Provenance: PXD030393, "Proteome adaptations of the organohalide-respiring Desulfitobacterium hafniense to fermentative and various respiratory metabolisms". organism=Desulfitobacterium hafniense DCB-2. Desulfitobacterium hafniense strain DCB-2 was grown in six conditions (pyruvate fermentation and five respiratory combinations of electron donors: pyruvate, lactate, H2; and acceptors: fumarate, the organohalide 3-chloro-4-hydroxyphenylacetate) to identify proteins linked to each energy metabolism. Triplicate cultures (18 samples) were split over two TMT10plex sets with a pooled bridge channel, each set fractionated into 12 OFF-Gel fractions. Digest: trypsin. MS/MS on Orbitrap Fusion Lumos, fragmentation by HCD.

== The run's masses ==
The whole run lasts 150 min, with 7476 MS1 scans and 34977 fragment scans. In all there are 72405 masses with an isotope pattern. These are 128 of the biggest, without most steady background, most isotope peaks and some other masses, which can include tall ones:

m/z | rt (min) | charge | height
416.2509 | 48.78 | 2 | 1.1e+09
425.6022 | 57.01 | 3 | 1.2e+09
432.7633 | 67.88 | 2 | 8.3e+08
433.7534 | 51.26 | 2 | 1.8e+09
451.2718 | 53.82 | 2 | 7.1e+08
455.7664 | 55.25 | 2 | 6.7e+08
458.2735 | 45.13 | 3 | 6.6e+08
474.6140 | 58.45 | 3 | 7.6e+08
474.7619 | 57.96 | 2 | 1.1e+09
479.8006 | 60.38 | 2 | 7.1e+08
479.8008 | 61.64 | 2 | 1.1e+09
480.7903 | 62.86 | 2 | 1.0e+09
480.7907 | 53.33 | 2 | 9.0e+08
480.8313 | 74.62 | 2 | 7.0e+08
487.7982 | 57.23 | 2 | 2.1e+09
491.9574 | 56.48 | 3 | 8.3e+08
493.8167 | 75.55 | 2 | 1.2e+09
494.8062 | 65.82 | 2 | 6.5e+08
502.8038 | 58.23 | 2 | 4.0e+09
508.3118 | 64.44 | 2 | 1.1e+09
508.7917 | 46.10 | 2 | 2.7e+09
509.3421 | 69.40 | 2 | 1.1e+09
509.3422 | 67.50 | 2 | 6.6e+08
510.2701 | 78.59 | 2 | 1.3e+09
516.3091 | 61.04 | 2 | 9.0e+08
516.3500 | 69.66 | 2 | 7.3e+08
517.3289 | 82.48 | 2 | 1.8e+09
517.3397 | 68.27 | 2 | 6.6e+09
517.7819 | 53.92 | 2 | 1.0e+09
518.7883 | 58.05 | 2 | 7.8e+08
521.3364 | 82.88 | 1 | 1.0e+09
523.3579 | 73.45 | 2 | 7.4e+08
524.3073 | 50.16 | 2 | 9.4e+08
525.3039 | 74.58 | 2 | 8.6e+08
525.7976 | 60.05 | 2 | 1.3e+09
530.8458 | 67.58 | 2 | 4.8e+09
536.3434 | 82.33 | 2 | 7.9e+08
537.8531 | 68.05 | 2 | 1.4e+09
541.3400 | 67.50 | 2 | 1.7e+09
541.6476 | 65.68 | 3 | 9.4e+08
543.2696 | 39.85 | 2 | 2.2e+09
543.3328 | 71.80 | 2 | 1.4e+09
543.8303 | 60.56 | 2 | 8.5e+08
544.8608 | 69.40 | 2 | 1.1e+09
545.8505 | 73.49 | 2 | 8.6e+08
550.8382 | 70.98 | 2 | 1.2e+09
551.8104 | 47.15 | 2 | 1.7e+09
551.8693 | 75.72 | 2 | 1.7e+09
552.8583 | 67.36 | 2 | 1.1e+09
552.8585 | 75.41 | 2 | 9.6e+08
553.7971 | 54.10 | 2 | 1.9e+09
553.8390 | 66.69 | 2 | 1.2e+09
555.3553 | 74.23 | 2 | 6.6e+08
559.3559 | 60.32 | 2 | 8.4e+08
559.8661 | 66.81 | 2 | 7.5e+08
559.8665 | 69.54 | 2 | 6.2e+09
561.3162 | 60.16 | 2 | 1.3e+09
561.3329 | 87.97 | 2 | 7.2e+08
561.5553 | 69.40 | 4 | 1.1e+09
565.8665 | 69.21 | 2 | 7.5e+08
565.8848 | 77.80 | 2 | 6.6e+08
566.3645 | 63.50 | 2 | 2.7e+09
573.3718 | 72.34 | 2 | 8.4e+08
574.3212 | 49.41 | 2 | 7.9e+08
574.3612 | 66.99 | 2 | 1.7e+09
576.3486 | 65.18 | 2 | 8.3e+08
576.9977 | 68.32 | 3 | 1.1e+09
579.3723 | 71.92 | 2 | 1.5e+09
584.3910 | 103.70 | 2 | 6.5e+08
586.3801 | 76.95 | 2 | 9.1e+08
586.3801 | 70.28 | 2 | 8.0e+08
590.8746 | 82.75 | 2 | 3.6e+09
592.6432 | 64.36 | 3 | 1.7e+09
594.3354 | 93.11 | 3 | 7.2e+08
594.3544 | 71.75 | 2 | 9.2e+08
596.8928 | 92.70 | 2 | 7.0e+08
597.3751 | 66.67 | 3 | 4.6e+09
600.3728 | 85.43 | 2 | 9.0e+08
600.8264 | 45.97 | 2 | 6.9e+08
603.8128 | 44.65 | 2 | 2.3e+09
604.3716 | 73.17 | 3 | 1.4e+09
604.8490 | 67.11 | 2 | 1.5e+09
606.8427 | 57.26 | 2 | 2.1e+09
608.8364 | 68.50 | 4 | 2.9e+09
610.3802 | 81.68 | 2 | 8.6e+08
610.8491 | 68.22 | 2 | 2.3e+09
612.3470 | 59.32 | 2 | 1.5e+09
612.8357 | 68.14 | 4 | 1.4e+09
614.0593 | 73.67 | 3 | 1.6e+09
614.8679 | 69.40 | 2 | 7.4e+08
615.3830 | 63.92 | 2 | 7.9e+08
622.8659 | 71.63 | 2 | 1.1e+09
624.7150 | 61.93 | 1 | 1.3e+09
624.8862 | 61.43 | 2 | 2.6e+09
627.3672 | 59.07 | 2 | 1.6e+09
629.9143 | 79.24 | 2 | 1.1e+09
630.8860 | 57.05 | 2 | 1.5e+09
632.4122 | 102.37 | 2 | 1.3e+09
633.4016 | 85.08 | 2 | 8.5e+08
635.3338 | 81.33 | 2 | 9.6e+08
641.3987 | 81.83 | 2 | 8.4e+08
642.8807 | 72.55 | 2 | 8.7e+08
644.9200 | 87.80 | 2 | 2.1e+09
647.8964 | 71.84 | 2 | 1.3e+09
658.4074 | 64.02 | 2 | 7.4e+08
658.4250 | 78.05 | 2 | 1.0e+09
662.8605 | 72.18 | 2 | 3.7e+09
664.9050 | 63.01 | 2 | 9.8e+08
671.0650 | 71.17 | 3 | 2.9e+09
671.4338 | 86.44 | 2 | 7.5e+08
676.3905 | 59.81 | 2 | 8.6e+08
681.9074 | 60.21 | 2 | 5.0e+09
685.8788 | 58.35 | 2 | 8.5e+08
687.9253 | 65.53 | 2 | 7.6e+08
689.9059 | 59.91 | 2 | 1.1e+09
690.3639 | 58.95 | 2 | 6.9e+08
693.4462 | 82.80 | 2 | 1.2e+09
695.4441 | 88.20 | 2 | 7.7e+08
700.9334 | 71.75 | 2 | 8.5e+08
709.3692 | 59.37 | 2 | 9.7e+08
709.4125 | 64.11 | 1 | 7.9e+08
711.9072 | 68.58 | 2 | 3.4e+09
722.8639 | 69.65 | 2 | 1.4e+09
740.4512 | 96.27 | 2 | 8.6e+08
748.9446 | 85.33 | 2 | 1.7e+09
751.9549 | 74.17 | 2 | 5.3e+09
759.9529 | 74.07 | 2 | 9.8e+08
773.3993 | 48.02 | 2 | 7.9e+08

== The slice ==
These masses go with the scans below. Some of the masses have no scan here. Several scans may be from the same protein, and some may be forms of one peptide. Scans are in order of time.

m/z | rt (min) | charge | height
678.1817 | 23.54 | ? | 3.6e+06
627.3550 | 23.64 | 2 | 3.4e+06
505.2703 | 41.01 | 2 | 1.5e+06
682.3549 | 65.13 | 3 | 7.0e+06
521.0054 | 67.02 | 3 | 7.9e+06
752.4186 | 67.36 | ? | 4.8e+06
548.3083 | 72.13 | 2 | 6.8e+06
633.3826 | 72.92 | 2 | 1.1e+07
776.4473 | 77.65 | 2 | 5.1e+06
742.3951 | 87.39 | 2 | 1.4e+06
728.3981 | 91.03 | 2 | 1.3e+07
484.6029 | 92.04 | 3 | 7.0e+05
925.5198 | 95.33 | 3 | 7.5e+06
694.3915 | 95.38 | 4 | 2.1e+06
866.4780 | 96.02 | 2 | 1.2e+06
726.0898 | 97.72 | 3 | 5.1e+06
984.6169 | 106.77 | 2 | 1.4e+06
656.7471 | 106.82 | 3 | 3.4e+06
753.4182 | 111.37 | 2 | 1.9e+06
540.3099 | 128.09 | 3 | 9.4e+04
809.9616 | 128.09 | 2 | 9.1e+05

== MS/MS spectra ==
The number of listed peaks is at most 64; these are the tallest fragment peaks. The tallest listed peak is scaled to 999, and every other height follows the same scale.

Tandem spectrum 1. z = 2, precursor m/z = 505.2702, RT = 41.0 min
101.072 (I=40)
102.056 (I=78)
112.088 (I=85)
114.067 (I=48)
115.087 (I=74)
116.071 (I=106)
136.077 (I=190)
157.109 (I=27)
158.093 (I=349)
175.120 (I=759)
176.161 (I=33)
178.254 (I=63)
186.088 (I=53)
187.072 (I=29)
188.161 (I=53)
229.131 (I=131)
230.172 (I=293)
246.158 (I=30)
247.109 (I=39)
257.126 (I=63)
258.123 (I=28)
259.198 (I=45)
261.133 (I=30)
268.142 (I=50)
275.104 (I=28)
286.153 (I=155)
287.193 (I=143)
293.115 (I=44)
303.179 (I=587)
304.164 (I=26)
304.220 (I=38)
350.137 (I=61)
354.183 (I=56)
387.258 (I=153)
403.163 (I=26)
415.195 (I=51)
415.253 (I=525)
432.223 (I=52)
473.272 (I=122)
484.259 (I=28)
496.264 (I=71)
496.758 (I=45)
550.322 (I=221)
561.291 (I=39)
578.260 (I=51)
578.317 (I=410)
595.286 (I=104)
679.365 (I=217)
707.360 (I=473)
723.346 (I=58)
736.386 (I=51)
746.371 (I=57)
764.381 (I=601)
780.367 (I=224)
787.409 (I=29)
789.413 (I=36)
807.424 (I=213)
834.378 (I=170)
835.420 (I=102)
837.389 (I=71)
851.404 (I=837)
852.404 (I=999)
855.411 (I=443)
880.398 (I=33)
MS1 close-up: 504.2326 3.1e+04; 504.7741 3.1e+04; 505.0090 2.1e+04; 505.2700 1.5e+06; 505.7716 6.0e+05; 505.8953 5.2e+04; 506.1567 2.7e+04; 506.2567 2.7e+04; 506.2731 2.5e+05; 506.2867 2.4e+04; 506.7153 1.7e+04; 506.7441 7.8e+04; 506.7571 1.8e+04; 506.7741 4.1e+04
Labelled peaks:
175.120: y1
246.158: y2
303.179: y3
432.223: y4
595.286: y5
723.346: y6
287.193: b1
415.253: b2
578.317: b3
707.360: b4
764.381: b5
835.420: b6
157.109: y1-H2O
158.093: y1-NH3
229.131: y2-NH3
286.153: y3-NH3
415.195: y4-NH3
578.260: y5-NH3
561.291: b3-NH3
746.371: b5-H2O
259.198: a1
387.258: a2
550.322: a3
679.365: a4
736.386: a5
807.424: a6
496.264: p-H2O²⁺
496.758: p-NH3²⁺
187.072: int. EG
275.104: int. YE-H2O
293.115: int. YE
350.137: int. YEG
101.072: imm(Q)
102.056: imm(E)
112.088: imm(R-NH3)
136.077: imm(Y)
230.172: whole tag
Suggested sequence: [TMT6plex]-GQYEGAR - very high

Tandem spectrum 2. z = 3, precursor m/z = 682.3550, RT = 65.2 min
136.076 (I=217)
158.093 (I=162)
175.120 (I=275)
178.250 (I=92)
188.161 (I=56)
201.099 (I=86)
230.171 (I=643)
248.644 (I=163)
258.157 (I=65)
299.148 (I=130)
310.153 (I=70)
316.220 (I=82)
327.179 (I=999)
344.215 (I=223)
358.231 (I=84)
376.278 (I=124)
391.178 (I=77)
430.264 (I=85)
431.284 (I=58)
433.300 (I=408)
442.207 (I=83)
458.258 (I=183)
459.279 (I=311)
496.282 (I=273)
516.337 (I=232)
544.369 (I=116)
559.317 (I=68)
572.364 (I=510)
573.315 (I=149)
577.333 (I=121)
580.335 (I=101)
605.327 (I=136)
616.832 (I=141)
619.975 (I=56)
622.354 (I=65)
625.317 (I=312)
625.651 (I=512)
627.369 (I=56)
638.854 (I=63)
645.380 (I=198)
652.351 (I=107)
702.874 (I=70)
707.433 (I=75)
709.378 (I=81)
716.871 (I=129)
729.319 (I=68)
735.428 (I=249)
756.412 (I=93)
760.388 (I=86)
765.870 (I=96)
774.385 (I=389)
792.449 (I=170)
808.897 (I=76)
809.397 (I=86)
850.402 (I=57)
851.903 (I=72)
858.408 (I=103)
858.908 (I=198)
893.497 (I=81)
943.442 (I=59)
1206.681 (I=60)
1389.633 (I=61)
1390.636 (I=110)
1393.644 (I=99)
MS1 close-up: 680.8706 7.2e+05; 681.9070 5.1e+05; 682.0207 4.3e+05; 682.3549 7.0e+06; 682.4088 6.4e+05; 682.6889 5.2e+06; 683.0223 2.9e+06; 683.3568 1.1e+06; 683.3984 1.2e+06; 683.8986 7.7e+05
Labelled peaks:
376.278: y1
433.300: y2
580.335: y3
709.378: y4
358.231: b2
459.279: b3
572.364: b4
735.428: b5
792.449: b6
893.497: b7
516.337: y3-CH4SO
645.380: y4-CH4SO
431.284: a3
544.369: a4
707.433: a5
136.076: imm(Y)
230.171: whole tag
Suggested sequence: [TMT6plex]-GATLYGTGGGGSQEM[Oxidation]GK[TMT6plex] - very high

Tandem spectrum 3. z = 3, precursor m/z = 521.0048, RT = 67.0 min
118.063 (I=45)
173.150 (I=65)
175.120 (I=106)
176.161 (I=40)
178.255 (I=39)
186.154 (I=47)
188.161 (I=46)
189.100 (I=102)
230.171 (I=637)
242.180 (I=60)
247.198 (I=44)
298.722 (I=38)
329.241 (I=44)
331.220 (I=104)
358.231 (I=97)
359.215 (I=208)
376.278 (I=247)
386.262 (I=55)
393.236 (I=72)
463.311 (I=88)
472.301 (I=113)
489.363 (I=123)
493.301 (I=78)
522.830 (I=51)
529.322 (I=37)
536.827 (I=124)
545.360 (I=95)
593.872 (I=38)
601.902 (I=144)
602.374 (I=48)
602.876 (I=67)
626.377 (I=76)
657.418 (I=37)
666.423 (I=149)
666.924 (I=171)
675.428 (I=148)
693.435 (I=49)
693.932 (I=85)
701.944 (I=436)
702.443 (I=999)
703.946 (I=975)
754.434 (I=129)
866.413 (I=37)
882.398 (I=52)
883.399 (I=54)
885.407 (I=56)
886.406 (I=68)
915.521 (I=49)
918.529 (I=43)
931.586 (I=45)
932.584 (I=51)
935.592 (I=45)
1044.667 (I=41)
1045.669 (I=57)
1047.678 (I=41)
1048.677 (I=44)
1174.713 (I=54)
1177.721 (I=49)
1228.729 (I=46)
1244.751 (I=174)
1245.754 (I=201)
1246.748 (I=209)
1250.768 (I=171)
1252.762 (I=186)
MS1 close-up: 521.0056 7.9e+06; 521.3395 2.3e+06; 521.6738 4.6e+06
Labelled peaks:
376.278: y1
489.363: y2
675.428: y4
545.360: y6²⁺
601.902: y7²⁺
359.215: b1
472.301: b2
529.322: b3
536.827: b6²⁺
657.418: y4-H2O
331.220: a1
230.171: whole tag
Suggested sequence: [TMT6plex]-ELGK[TMT6plex]GEIK[TMT6plex] - very high

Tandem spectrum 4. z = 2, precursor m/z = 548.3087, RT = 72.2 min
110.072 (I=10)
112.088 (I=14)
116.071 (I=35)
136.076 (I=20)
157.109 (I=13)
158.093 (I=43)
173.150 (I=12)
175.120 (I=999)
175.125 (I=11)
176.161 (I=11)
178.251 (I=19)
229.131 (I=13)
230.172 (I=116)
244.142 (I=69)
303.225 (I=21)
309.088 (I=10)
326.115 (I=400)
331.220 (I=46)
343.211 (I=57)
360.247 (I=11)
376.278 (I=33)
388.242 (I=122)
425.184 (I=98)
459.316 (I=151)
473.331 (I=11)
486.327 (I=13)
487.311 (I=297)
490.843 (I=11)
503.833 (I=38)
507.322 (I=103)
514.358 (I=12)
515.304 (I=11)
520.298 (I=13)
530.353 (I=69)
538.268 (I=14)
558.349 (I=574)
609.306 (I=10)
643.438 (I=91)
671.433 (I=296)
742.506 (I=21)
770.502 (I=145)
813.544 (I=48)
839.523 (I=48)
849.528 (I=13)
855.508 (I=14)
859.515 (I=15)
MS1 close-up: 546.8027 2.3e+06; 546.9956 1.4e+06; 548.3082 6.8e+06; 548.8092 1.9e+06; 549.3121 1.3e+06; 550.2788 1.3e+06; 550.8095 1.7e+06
Labelled peaks:
175.120: y1
326.115: y2
425.184: y3
538.268: y4
609.306: y5
331.220: b1
388.242: b2
487.311: b3
558.349: b4
671.433: b5
770.502: b6
157.109: y1-H2O
158.093: y1-NH3
309.088: y2-NH3
303.225: a1
360.247: a2
459.316: a3
530.353: a4
643.438: a5
742.506: a6
112.088: imm(R-NH3)
230.172: whole tag
Suggested sequence: [TMT6plex]-TGVAIVC[Trioxidation]R - high

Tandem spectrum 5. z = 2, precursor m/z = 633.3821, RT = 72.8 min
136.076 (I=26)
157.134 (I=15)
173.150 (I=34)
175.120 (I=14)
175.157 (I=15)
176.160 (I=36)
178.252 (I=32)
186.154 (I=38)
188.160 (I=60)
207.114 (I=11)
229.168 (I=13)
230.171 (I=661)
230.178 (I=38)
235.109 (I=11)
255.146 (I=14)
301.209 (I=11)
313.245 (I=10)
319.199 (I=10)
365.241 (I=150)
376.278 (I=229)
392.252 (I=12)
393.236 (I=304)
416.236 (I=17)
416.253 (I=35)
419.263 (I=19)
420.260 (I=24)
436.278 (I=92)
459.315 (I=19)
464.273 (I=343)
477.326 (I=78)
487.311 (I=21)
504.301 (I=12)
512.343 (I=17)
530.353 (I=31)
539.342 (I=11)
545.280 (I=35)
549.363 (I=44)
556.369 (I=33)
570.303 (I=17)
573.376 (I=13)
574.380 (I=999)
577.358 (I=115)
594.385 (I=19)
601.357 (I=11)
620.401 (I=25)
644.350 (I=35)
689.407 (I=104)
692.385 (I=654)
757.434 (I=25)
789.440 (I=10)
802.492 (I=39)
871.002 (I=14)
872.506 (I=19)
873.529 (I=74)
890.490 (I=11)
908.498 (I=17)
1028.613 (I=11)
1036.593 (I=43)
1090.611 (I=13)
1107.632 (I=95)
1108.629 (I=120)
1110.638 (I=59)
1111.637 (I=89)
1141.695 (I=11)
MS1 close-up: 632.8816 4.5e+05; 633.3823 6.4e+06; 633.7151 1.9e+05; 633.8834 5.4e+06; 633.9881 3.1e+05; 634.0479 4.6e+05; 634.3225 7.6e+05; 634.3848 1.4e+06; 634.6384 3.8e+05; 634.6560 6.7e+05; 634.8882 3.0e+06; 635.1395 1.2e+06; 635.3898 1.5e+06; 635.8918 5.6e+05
Labelled peaks:
376.278: y1
477.326: y2
574.380: y3
689.407: y4
802.492: y5
873.529: y6
393.236: b1
464.273: b2
577.358: b3
692.385: b4
789.440: b5
890.490: b6
459.315: y2-H2O
556.369: y3-H2O
365.241: a1
436.278: a2
549.363: a3
136.076: imm(Y)
230.171: whole tag
Suggested sequence: [TMT6plex]-YAIDPTK[TMT6plex] - very high

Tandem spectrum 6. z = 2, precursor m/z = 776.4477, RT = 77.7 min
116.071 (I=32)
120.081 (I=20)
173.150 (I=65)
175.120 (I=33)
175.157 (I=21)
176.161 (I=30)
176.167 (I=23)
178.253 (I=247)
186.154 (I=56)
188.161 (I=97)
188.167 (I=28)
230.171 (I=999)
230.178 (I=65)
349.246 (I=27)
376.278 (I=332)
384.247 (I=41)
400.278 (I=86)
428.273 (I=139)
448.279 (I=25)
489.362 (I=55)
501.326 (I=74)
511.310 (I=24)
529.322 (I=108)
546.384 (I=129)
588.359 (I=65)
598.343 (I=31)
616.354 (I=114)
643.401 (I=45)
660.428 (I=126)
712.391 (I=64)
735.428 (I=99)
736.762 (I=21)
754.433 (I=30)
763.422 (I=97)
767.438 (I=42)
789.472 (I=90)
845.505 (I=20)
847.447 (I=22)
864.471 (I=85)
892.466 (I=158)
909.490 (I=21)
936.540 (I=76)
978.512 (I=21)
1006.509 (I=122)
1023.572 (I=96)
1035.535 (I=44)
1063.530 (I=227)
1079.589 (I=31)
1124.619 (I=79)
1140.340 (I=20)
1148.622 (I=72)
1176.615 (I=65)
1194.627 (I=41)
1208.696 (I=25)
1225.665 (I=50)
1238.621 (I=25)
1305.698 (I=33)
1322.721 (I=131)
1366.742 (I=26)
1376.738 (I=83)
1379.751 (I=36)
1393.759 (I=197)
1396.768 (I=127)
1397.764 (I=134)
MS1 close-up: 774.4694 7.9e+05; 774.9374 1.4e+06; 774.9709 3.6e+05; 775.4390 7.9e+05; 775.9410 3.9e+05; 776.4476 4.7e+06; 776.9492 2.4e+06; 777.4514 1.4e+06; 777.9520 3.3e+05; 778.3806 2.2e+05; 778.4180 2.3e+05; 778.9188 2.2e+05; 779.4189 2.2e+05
Labelled peaks:
376.278: y1
489.362: y2
546.384: y3
660.428: y4
789.472: y5
936.540: y6
1023.572: y7
1124.619: y8
1225.665: y9
428.273: b2
529.322: b3
616.354: b4
763.422: b5
892.466: b6
1006.509: b7
1063.530: b8
1176.615: b9
643.401: y4-NH3
511.310: b3-H2O
598.343: b4-H2O
400.278: a2
501.326: a3
588.359: a4
735.428: a5
864.471: a6
978.512: a7
1035.535: a8
1148.622: a9
767.438: p-H2O²⁺
120.081: imm(F)
230.171: whole tag
Suggested sequence: [TMT6plex]-PTTSFENGIK[TMT6plex] - very high

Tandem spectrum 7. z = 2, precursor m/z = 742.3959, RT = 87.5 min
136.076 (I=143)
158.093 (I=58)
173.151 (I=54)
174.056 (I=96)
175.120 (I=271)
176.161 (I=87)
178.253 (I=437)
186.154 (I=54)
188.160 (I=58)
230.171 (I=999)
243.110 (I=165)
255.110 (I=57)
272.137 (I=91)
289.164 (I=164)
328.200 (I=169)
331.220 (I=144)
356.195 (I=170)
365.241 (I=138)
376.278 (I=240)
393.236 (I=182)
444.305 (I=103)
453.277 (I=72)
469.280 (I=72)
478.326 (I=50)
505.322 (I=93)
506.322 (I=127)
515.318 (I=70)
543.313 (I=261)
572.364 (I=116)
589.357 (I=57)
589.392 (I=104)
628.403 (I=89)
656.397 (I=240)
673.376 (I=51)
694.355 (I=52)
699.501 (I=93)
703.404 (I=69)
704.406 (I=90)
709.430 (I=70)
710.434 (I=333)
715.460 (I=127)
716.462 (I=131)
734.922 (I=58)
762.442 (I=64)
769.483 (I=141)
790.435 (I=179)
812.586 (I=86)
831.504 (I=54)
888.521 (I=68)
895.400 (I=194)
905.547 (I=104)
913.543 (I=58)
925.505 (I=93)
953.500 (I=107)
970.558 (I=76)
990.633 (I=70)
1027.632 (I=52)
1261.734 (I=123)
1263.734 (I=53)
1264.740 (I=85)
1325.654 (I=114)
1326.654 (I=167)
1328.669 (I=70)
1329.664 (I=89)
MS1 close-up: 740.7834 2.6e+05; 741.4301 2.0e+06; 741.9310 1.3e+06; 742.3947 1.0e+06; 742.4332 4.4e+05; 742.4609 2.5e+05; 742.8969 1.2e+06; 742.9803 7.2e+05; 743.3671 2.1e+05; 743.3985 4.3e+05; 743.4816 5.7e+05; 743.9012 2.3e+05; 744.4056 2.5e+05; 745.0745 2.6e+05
Labelled peaks:
175.120: y1
289.164: y2
694.355: y5
331.220: b1
444.305: b2
572.364: b3
790.435: b4
953.500: b5
158.093: y1-NH3
272.137: y2-NH3
895.400: y6-NH3
762.442: a4
925.505: a5
136.076: imm(Y)
230.171: whole tag
Suggested sequence: [TMT6plex]-TIQW[Dioxidation]YLENR - high

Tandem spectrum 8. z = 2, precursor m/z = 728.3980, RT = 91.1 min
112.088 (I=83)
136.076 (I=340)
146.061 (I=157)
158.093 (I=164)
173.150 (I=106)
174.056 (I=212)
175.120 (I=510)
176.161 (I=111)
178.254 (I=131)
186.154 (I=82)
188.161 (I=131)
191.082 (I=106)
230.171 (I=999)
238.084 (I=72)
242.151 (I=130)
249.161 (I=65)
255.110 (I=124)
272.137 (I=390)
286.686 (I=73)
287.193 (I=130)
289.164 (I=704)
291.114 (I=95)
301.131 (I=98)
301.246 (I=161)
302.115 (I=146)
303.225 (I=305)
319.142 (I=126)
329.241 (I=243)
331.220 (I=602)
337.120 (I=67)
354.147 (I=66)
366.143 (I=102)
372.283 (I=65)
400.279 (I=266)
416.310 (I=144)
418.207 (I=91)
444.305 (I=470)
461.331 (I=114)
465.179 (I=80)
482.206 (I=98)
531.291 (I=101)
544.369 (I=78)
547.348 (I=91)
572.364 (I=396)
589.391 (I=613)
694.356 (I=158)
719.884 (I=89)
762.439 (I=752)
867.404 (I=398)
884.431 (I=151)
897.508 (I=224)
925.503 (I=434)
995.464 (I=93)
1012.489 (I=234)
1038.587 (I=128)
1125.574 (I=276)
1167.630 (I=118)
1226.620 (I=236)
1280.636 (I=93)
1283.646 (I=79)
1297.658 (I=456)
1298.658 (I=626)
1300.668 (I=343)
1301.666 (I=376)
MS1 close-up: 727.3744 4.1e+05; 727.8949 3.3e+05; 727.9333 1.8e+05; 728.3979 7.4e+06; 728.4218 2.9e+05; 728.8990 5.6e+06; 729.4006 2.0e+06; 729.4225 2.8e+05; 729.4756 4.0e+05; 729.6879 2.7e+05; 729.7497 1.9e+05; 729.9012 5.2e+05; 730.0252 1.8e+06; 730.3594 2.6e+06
Against scan 7, this peptide measures about 28.00 Da lighter. Shared peaks include scan 7's b1, b2, b3, y1, y2 and y5. Shifted by that mass: that scan's b4 to 762.439, b5 to 925.503.
Labelled peaks:
175.120: y1
289.164: y2
418.207: y3
531.291: y4
694.356: y5
884.431: y6
1012.489: y7
1125.574: y8
331.220: b1
444.305: b2
572.364: b3
762.439: b4
925.503: b5
1038.587: b6
1167.630: b7
158.093: y1-NH3
272.137: y2-NH3
867.404: y6-NH3
995.464: y7-NH3
303.225: a1
416.310: a2
544.369: a3
897.508: a5
719.884: p-NH3²⁺
242.151: int. IQ
319.142: int. QW[Trp->Kynurenin]
354.147: int. W[Trp->Kynurenin]Y
482.206: int. QW[Trp->Kynurenin]Y
112.088: imm(R-NH3)
136.076: imm(Y)
230.171: whole tag
Suggested sequence: [TMT6plex]-TIQW[Trp->Kynurenin]YLENR - high

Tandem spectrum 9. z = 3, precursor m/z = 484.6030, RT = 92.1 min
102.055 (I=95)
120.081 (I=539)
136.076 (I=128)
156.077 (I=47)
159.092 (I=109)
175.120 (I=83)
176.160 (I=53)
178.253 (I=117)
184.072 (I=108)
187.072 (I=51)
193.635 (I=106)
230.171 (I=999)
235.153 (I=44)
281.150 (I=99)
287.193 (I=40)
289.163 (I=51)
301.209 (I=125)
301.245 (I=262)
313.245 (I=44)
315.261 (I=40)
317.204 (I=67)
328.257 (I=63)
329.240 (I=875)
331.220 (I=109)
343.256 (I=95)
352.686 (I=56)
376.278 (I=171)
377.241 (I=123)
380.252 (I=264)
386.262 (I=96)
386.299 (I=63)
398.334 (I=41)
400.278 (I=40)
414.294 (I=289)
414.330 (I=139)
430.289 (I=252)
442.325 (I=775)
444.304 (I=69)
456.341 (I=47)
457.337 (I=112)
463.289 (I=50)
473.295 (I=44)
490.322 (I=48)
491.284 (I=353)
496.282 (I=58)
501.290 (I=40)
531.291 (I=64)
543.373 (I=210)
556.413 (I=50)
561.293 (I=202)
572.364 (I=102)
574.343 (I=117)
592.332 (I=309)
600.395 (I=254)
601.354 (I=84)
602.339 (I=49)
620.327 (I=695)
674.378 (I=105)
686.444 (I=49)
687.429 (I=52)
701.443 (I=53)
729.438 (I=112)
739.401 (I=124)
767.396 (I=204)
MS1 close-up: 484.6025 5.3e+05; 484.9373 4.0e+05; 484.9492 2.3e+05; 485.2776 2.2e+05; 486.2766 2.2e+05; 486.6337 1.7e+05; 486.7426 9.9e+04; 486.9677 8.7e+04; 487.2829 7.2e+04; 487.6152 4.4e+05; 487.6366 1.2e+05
Compared with scan 8, this peptide measures about 3.99 Da lighter. Shared peaks include scan 8's b1, b2, b3, y1, y2 and y4.
Labelled peaks:
175.120: y1
289.163: y2
531.291: y4
561.293: y8²⁺
331.220: b1
444.304: b2
572.364: b3
102.055: imm(E)
136.076: imm(Y)
159.092: imm(W)
230.171: whole tag
Suggested sequence: [TMT6plex]-TIQWYLENR - high

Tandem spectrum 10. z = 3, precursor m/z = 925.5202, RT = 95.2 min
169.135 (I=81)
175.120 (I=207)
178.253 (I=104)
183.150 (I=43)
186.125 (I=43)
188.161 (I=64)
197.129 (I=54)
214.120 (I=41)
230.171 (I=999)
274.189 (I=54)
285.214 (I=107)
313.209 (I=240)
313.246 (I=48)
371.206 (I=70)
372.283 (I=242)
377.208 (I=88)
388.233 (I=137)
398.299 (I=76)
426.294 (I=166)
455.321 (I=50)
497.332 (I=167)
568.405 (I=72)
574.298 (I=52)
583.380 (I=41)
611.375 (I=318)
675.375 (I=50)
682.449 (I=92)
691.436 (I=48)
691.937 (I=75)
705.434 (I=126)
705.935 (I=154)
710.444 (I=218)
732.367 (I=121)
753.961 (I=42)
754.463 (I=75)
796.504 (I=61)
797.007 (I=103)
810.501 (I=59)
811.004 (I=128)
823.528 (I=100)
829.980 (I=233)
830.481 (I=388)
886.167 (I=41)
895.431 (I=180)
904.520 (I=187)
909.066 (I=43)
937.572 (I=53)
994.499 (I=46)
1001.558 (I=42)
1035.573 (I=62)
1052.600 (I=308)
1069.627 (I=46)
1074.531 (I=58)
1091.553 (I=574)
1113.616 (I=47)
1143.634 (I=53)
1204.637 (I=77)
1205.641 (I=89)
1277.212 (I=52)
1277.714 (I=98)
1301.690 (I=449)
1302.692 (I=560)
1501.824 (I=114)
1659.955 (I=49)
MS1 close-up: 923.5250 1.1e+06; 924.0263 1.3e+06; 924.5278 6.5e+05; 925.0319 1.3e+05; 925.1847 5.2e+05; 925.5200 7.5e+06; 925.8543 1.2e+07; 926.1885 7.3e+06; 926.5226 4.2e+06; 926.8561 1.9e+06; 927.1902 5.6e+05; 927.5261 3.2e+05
Labelled peaks:
175.120: y1
274.189: y2
388.233: y3
574.298: y5
732.367: y7
895.431: y8
994.499: y9
1091.553: y10
1204.637: y11
1301.690: y12
829.980: y13²⁺
377.208: b1
675.375: b4
371.206: y3-NH3
1074.531: y10-NH3
426.294: b2-CH4SO
497.332: b3-CH4SO
611.375: b4-CH4SO
710.444: b5-CH4SO
823.528: b6-CH4SO
937.572: b7-CH4SO
1052.600: b8-CH4SO
568.405: int. K[TMT6plex]PL
230.171: whole tag
830.481: y13²⁺ 13C
1205.641: y11 13C
1302.692: y12 13C
Suggested sequence: [TMT6plex]-M[Oxidation]IANVLNDK[TMT6plex]PLPVYGTGENVR - very high

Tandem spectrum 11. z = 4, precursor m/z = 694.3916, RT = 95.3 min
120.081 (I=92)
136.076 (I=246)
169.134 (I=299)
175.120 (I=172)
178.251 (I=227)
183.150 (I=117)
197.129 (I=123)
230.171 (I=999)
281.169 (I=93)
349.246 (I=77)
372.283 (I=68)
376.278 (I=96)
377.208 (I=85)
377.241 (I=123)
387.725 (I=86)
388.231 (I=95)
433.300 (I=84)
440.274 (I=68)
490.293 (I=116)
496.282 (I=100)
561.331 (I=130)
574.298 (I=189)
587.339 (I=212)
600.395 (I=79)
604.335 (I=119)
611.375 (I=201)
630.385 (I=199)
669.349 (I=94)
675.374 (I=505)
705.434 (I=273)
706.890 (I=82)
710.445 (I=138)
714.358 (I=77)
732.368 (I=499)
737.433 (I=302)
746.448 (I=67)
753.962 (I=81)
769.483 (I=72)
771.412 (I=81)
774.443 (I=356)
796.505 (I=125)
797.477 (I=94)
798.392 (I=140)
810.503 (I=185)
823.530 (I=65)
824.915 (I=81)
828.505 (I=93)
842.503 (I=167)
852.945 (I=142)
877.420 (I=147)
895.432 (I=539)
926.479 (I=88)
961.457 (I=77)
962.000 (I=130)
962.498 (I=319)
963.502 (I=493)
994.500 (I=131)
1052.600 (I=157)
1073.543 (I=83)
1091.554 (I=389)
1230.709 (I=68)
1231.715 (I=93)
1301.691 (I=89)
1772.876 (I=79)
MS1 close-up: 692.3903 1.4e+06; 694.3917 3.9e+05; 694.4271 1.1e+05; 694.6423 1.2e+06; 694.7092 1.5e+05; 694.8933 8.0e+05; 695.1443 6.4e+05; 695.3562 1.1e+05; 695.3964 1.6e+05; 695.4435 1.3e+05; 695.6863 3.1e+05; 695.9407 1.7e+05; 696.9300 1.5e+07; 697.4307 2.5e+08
Same neutral mass as scan 10, in a different charge state and at about the same time. Recurring here: that scan's y1, y3, y5, y7, y8, y9, y10 and y12.
Labelled peaks:
175.120: y1
388.231: y3
574.298: y5
732.368: y7
895.432: y8
994.500: y9
1091.554: y10
1301.691: y12
377.208: b1
490.293: b2
561.331: b3
675.374: b4
774.443: b5
737.433: b9²⁺
842.503: b11²⁺
714.358: y7-H2O
877.420: y8-H2O
1073.543: y10-H2O
611.375: b4-CH4SO
710.445: b5-CH4SO
823.530: b6-CH4SO
1052.600: b8-CH4SO
746.448: a5
587.339: int. NDK[TMT6plex]
136.076: imm(Y)
230.171: whole tag
Suggested sequence: [TMT6plex]-M[Oxidation]IANVLNDK[TMT6plex]PLPVYGTGENVR - very high

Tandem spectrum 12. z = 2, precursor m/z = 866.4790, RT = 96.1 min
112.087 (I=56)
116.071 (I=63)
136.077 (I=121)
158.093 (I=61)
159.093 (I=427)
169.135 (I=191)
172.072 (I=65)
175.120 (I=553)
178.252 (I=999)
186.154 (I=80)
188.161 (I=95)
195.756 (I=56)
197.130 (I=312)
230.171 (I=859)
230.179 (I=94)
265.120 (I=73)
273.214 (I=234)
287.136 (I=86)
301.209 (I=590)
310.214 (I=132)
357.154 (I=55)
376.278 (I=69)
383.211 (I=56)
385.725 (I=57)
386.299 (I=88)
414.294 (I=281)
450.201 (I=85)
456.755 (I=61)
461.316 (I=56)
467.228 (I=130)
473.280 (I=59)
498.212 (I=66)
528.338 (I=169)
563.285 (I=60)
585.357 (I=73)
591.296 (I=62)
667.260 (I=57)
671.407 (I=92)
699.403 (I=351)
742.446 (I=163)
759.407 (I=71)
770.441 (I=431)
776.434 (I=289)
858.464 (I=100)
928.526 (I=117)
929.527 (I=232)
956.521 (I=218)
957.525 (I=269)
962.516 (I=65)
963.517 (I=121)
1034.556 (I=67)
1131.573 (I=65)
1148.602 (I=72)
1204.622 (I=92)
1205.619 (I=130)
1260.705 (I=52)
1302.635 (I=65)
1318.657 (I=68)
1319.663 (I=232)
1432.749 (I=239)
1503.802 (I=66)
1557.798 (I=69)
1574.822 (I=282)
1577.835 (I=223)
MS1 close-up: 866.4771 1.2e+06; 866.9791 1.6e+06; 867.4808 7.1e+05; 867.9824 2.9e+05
Labelled peaks:
175.120: y1
467.228: y3
776.434: y6
962.516: y7
1204.622: y10
1318.657: y11
301.209: b1
414.294: b2
528.338: b3
585.357: b4
699.403: b5
770.441: b6
956.521: b7
158.093: y1-NH3
287.136: y2-NH3
450.201: y3-NH3
563.285: y4-NH3
759.407: y6-NH3
273.214: a1
386.299: a2
671.407: a5
742.446: a6
928.526: a7
169.135: int. PV-CO
172.072: int. NG
197.130: int. PV
310.214: int. PVI
357.154: int. NGNA
383.211: int. WPV
473.280: int. PVIY
112.087: imm(R-NH3)
136.077: imm(Y)
159.093: imm(W)
230.171: whole tag
1205.619: y10 13C
Suggested sequence: [TMT6plex]-ALNGNAWPVIYER - very high

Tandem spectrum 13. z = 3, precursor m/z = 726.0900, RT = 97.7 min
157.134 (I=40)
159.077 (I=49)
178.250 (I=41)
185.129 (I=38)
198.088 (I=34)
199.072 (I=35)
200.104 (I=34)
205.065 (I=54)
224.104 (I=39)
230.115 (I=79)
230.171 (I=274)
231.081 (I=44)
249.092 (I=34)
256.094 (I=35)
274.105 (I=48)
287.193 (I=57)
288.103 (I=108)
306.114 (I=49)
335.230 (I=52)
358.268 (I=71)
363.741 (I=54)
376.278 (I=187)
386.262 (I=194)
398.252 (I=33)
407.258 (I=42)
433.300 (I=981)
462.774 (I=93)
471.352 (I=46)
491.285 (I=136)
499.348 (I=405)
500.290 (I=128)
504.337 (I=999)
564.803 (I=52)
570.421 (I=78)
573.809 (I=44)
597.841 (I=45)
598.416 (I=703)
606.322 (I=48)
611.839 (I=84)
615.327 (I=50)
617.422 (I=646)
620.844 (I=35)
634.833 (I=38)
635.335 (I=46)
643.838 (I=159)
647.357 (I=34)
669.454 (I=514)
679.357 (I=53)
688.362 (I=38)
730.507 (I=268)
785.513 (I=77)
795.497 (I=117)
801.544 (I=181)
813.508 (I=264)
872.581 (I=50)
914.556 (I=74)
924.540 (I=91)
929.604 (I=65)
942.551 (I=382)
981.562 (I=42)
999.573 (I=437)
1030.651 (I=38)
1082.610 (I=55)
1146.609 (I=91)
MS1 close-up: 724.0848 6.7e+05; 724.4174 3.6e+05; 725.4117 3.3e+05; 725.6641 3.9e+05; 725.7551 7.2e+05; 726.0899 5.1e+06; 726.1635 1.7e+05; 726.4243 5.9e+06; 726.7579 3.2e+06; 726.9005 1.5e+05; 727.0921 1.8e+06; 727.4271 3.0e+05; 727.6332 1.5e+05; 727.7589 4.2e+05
Labelled peaks:
376.278: y1
433.300: y2
504.337: y3
617.422: y4
730.507: y5
801.544: y6
872.581: y7
929.604: y8
1030.651: y9
287.193: b1
386.262: b2
499.348: b3
598.416: b4
669.454: b5
813.508: b7
942.551: b8
999.573: b9
1146.609: b10
795.497: b7-H2O
924.540: b8-H2O
981.562: b9-H2O
1082.610: b10-CH4SO
358.268: a2
471.352: a3
570.421: a4
785.513: a7
914.556: a8
157.134: int. AL-CO
159.077: int. TG
185.129: int. AL
200.104: int. GAA
205.065: int. GM[Oxidation]
230.115: int. TGA
231.081: int. M[Oxidation]T-H2O
249.092: int. M[Oxidation]T
256.094: int. GSE-H2O
274.105: int. GSE
288.103: int. GM[Oxidation]T-H2O
306.114: int. GM[Oxidation]T
230.171: whole tag
Suggested sequence: [TMT6plex]-GVLVAGSEGM[Oxidation]TGAALLAGK[TMT6plex] - very high

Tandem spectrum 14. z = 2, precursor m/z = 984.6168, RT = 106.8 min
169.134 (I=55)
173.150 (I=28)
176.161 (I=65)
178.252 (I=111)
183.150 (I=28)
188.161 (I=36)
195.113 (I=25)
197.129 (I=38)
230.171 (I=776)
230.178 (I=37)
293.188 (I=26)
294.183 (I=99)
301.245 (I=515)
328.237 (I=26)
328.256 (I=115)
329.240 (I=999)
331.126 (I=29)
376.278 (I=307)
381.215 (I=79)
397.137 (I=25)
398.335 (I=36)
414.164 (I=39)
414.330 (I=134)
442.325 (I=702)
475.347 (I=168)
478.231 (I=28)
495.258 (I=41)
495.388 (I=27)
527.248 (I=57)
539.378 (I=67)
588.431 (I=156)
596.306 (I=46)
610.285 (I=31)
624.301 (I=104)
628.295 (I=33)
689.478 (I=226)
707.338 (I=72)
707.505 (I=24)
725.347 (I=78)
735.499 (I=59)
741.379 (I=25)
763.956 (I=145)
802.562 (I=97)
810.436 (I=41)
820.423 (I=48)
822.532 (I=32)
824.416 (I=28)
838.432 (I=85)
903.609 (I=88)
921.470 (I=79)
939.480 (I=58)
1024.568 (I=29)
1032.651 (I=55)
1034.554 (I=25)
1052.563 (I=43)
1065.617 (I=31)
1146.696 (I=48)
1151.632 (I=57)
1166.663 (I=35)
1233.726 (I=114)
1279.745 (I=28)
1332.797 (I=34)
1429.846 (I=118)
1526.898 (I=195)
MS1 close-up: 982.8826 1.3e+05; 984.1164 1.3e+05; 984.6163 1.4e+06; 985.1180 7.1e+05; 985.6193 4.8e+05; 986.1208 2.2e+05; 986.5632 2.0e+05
Labelled peaks:
376.278: y1
475.347: y2
588.431: y3
689.478: y4
802.562: y5
903.609: y6
1032.651: y7
1146.696: y8
1233.726: y9
1332.797: y10
1429.846: y11
1526.898: y12
763.956: y12²⁺
329.240: b1
442.325: b2
539.378: b3
735.499: b5
822.532: b6
1065.617: b8
1166.663: b9
1279.745: b10
301.245: a1
414.330: a2
707.505: a5
169.134: int. PV-CO
195.113: int. PP
197.129: int. PV
294.183: int. PPV
331.126: int. SNE
381.215: int. PPVS
495.258: int. PPVSN
527.248: int. PVSNE
624.301: int. PPVSNE
628.295: int. PVSNET
230.171: whole tag
Suggested sequence: [TMT6plex]-VLPPVSNETITLVK[TMT6plex] - very high

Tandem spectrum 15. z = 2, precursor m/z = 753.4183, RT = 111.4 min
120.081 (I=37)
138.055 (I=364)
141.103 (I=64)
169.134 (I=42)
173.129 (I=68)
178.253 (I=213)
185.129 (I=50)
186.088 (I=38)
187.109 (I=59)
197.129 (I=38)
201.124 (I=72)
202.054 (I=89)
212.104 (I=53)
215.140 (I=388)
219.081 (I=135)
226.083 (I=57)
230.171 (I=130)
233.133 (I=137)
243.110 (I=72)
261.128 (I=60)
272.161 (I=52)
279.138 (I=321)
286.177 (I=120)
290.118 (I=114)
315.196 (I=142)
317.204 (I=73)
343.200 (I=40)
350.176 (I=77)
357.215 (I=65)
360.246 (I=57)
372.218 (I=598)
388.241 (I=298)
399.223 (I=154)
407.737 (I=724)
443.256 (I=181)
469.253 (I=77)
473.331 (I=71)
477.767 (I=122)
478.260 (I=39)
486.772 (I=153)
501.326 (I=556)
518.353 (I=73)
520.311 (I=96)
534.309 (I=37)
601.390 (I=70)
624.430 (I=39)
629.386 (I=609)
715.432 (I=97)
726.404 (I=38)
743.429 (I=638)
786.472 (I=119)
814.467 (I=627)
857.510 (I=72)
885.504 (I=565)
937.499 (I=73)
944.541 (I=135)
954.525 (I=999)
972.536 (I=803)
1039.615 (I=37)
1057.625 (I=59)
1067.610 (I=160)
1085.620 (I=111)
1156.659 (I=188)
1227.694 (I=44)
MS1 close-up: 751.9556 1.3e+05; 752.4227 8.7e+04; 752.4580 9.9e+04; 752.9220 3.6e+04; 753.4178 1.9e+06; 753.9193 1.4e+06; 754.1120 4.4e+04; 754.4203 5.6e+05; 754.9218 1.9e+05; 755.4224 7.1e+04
Labelled peaks:
279.138: y2
350.176: y3
317.204: b1
388.241: b2
501.326: b3
629.386: b4
743.429: b5
814.467: b6
885.504: b7
972.536: b8
1085.620: b9
1156.659: b10
1227.694: b11
215.140: y2-CH4SO
261.128: y2-H2O
286.177: y3-CH4SO
357.215: y4-CH4SO
726.404: b5-NH3
954.525: b8-H2O
1067.610: b9-H2O
360.246: a2
473.331: a3
601.390: a4
715.432: a5
786.472: a6
857.510: a7
944.541: a8
1057.625: a9
173.129: int. SI-CO
185.129: int. AL
186.088: int. NA
201.124: int. SI
219.081: int. AM[Oxidation]
243.110: int. QN
272.161: int. ASI
290.118: int. AAM[Oxidation]
343.200: int. AASI
230.171: whole tag
Suggested sequence: [TMT6plex]-SALQNAASIAAM[Oxidation]L - very high

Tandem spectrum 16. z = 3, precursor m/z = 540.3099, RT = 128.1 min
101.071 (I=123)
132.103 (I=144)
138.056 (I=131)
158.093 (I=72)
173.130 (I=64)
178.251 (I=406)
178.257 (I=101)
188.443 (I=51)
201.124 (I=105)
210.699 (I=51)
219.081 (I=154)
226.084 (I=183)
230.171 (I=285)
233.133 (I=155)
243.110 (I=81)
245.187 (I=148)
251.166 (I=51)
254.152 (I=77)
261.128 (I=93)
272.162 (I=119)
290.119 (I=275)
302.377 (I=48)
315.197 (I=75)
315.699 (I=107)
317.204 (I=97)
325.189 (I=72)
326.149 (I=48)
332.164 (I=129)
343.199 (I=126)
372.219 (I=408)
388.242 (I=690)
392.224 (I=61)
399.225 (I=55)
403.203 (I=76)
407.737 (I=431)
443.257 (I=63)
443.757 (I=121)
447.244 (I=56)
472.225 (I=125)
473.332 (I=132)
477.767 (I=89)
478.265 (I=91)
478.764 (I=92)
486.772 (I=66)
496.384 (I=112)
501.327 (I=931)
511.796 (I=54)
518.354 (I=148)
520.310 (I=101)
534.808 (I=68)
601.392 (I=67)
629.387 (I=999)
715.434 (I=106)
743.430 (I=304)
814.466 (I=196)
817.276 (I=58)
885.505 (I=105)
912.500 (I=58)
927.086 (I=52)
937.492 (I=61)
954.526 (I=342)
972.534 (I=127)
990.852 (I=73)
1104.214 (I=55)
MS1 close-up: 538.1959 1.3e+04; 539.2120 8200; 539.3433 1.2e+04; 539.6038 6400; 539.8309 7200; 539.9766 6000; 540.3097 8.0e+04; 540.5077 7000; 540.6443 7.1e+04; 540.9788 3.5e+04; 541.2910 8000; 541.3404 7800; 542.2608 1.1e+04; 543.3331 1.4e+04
Compared with scan 15, this peptide measures about 113.09 Da heavier. Shared peaks include that scan's b1, b2, b3, b4, b5, b6, b7 and b8. Moved by the same mass: that scan's y2 to 392.224 (y3 here).
Labelled peaks:
132.103: y1
245.187: y2
392.224: y3
317.204: b1
388.242: b2
501.327: b3
629.387: b4
743.430: b5
814.466: b6
885.505: b7
972.534: b8
954.526: b8-H2O
473.332: a3
601.392: a4
715.434: a5
173.130: int. SI-CO
201.124: int. SI
219.081: int. AM[Oxidation]
233.133: int. M[Oxidation]L-CO
243.110: int. QN
254.152: int. ASI-H2O
261.128: int. M[Oxidation]L
272.162: int. ASI
290.119: int. AAM[Oxidation]
332.164: int. AM[Oxidation]L
343.199: int. AASI
403.203: int. IAAM[Oxidation]
101.071: imm(Q)
230.171: whole tag
Suggested sequence: [TMT6plex]-SALQNAASIAAM[Oxidation]LL - very high

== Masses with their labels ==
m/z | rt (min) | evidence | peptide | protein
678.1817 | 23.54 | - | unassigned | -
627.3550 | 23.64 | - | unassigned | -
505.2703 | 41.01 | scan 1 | [TMT6plex]-GQYEGAR | Polar amino acid ABC transporter, inner membrane subunit (B8FWQ2)
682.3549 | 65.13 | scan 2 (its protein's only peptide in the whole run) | [TMT6plex]-GATLYGTGGGGSQEM[Oxidation]GK[TMT6plex] | DUF917 domain-containing protein (B8FSM4) (rests on one peptide)
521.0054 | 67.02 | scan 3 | [TMT6plex]-ELGK[TMT6plex]GEIK[TMT6plex] | dTDP-glucose 4,6-dehydratase (B8FVR9)
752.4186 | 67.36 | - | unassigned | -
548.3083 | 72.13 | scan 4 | [TMT6plex]-TGVAIVC[Trioxidation]R | groEL
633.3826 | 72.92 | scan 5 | [TMT6plex]-YAIDPTK[TMT6plex] | dTDP-glucose 4,6-dehydratase (B8FVR9)
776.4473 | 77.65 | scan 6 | [TMT6plex]-PTTSFENGIK[TMT6plex] | dTDP-glucose 4,6-dehydratase (B8FVR9)
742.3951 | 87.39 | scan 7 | [TMT6plex]-TIQW[Dioxidation]YLENR | dTDP-glucose 4,6-dehydratase (B8FVR9)
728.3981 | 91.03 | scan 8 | [TMT6plex]-TIQW[Trp->Kynurenin]YLENR | dTDP-glucose 4,6-dehydratase (B8FVR9)
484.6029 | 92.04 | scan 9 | [TMT6plex]-TIQWYLENR | dTDP-glucose 4,6-dehydratase (B8FVR9)
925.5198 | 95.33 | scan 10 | [TMT6plex]-M[Oxidation]IANVLNDK[TMT6plex]PLPVYGTGENVR | dTDP-glucose 4,6-dehydratase (B8FVR9)
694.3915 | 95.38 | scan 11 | [TMT6plex]-M[Oxidation]IANVLNDK[TMT6plex]PLPVYGTGENVR | dTDP-glucose 4,6-dehydratase (B8FVR9)
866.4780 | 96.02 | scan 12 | [TMT6plex]-ALNGNAWPVIYER | nnrD
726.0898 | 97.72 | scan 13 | [TMT6plex]-GVLVAGSEGM[Oxidation]TGAALLAGK[TMT6plex] | nnrD
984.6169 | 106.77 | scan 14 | [TMT6plex]-VLPPVSNETITLVK[TMT6plex] | Polar amino acid ABC transporter, inner membrane subunit (B8FWQ2)
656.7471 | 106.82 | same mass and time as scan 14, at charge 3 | [TMT6plex]-VLPPVSNETITLVK[TMT6plex] | Polar amino acid ABC transporter, inner membrane subunit (B8FWQ2)
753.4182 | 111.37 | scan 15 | [TMT6plex]-SALQNAASIAAM[Oxidation]L | groEL
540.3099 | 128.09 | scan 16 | [TMT6plex]-SALQNAASIAAM[Oxidation]LL | groEL
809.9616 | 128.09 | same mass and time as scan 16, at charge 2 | [TMT6plex]-SALQNAASIAAM[Oxidation]LL | groEL

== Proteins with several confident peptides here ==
- Scans 1 and 14: 2 peptides of Polar amino acid ABC transporter, inner membrane subunit (Dhaf_4549, B8FWQ2). These scans cover residues 118-124 and 146-159 of its 219 residues.
- Scans 3, 5, 6, 7, 8, 9, 10 and 11: 5 peptides of dTDP-glucose 4,6-dehydratase (Dhaf_4468, B8FVR9). These scans cover residues 197-217, 262-269, 281-287, 296-305 and 307-315 of its 337 residues.
- Scans 4, 15 and 16: 3 peptides of Chaperonin GroEL (groEL, B8FNT7). These scans cover residues 435-442 and 499-512 of its 544 residues.
- Scans 12 and 13: 2 peptides of Bifunctional NAD(P)H-hydrate repair enzyme (nnrD, B8G279). These scans cover residues 257-275 and 314-326 of its 521 residues.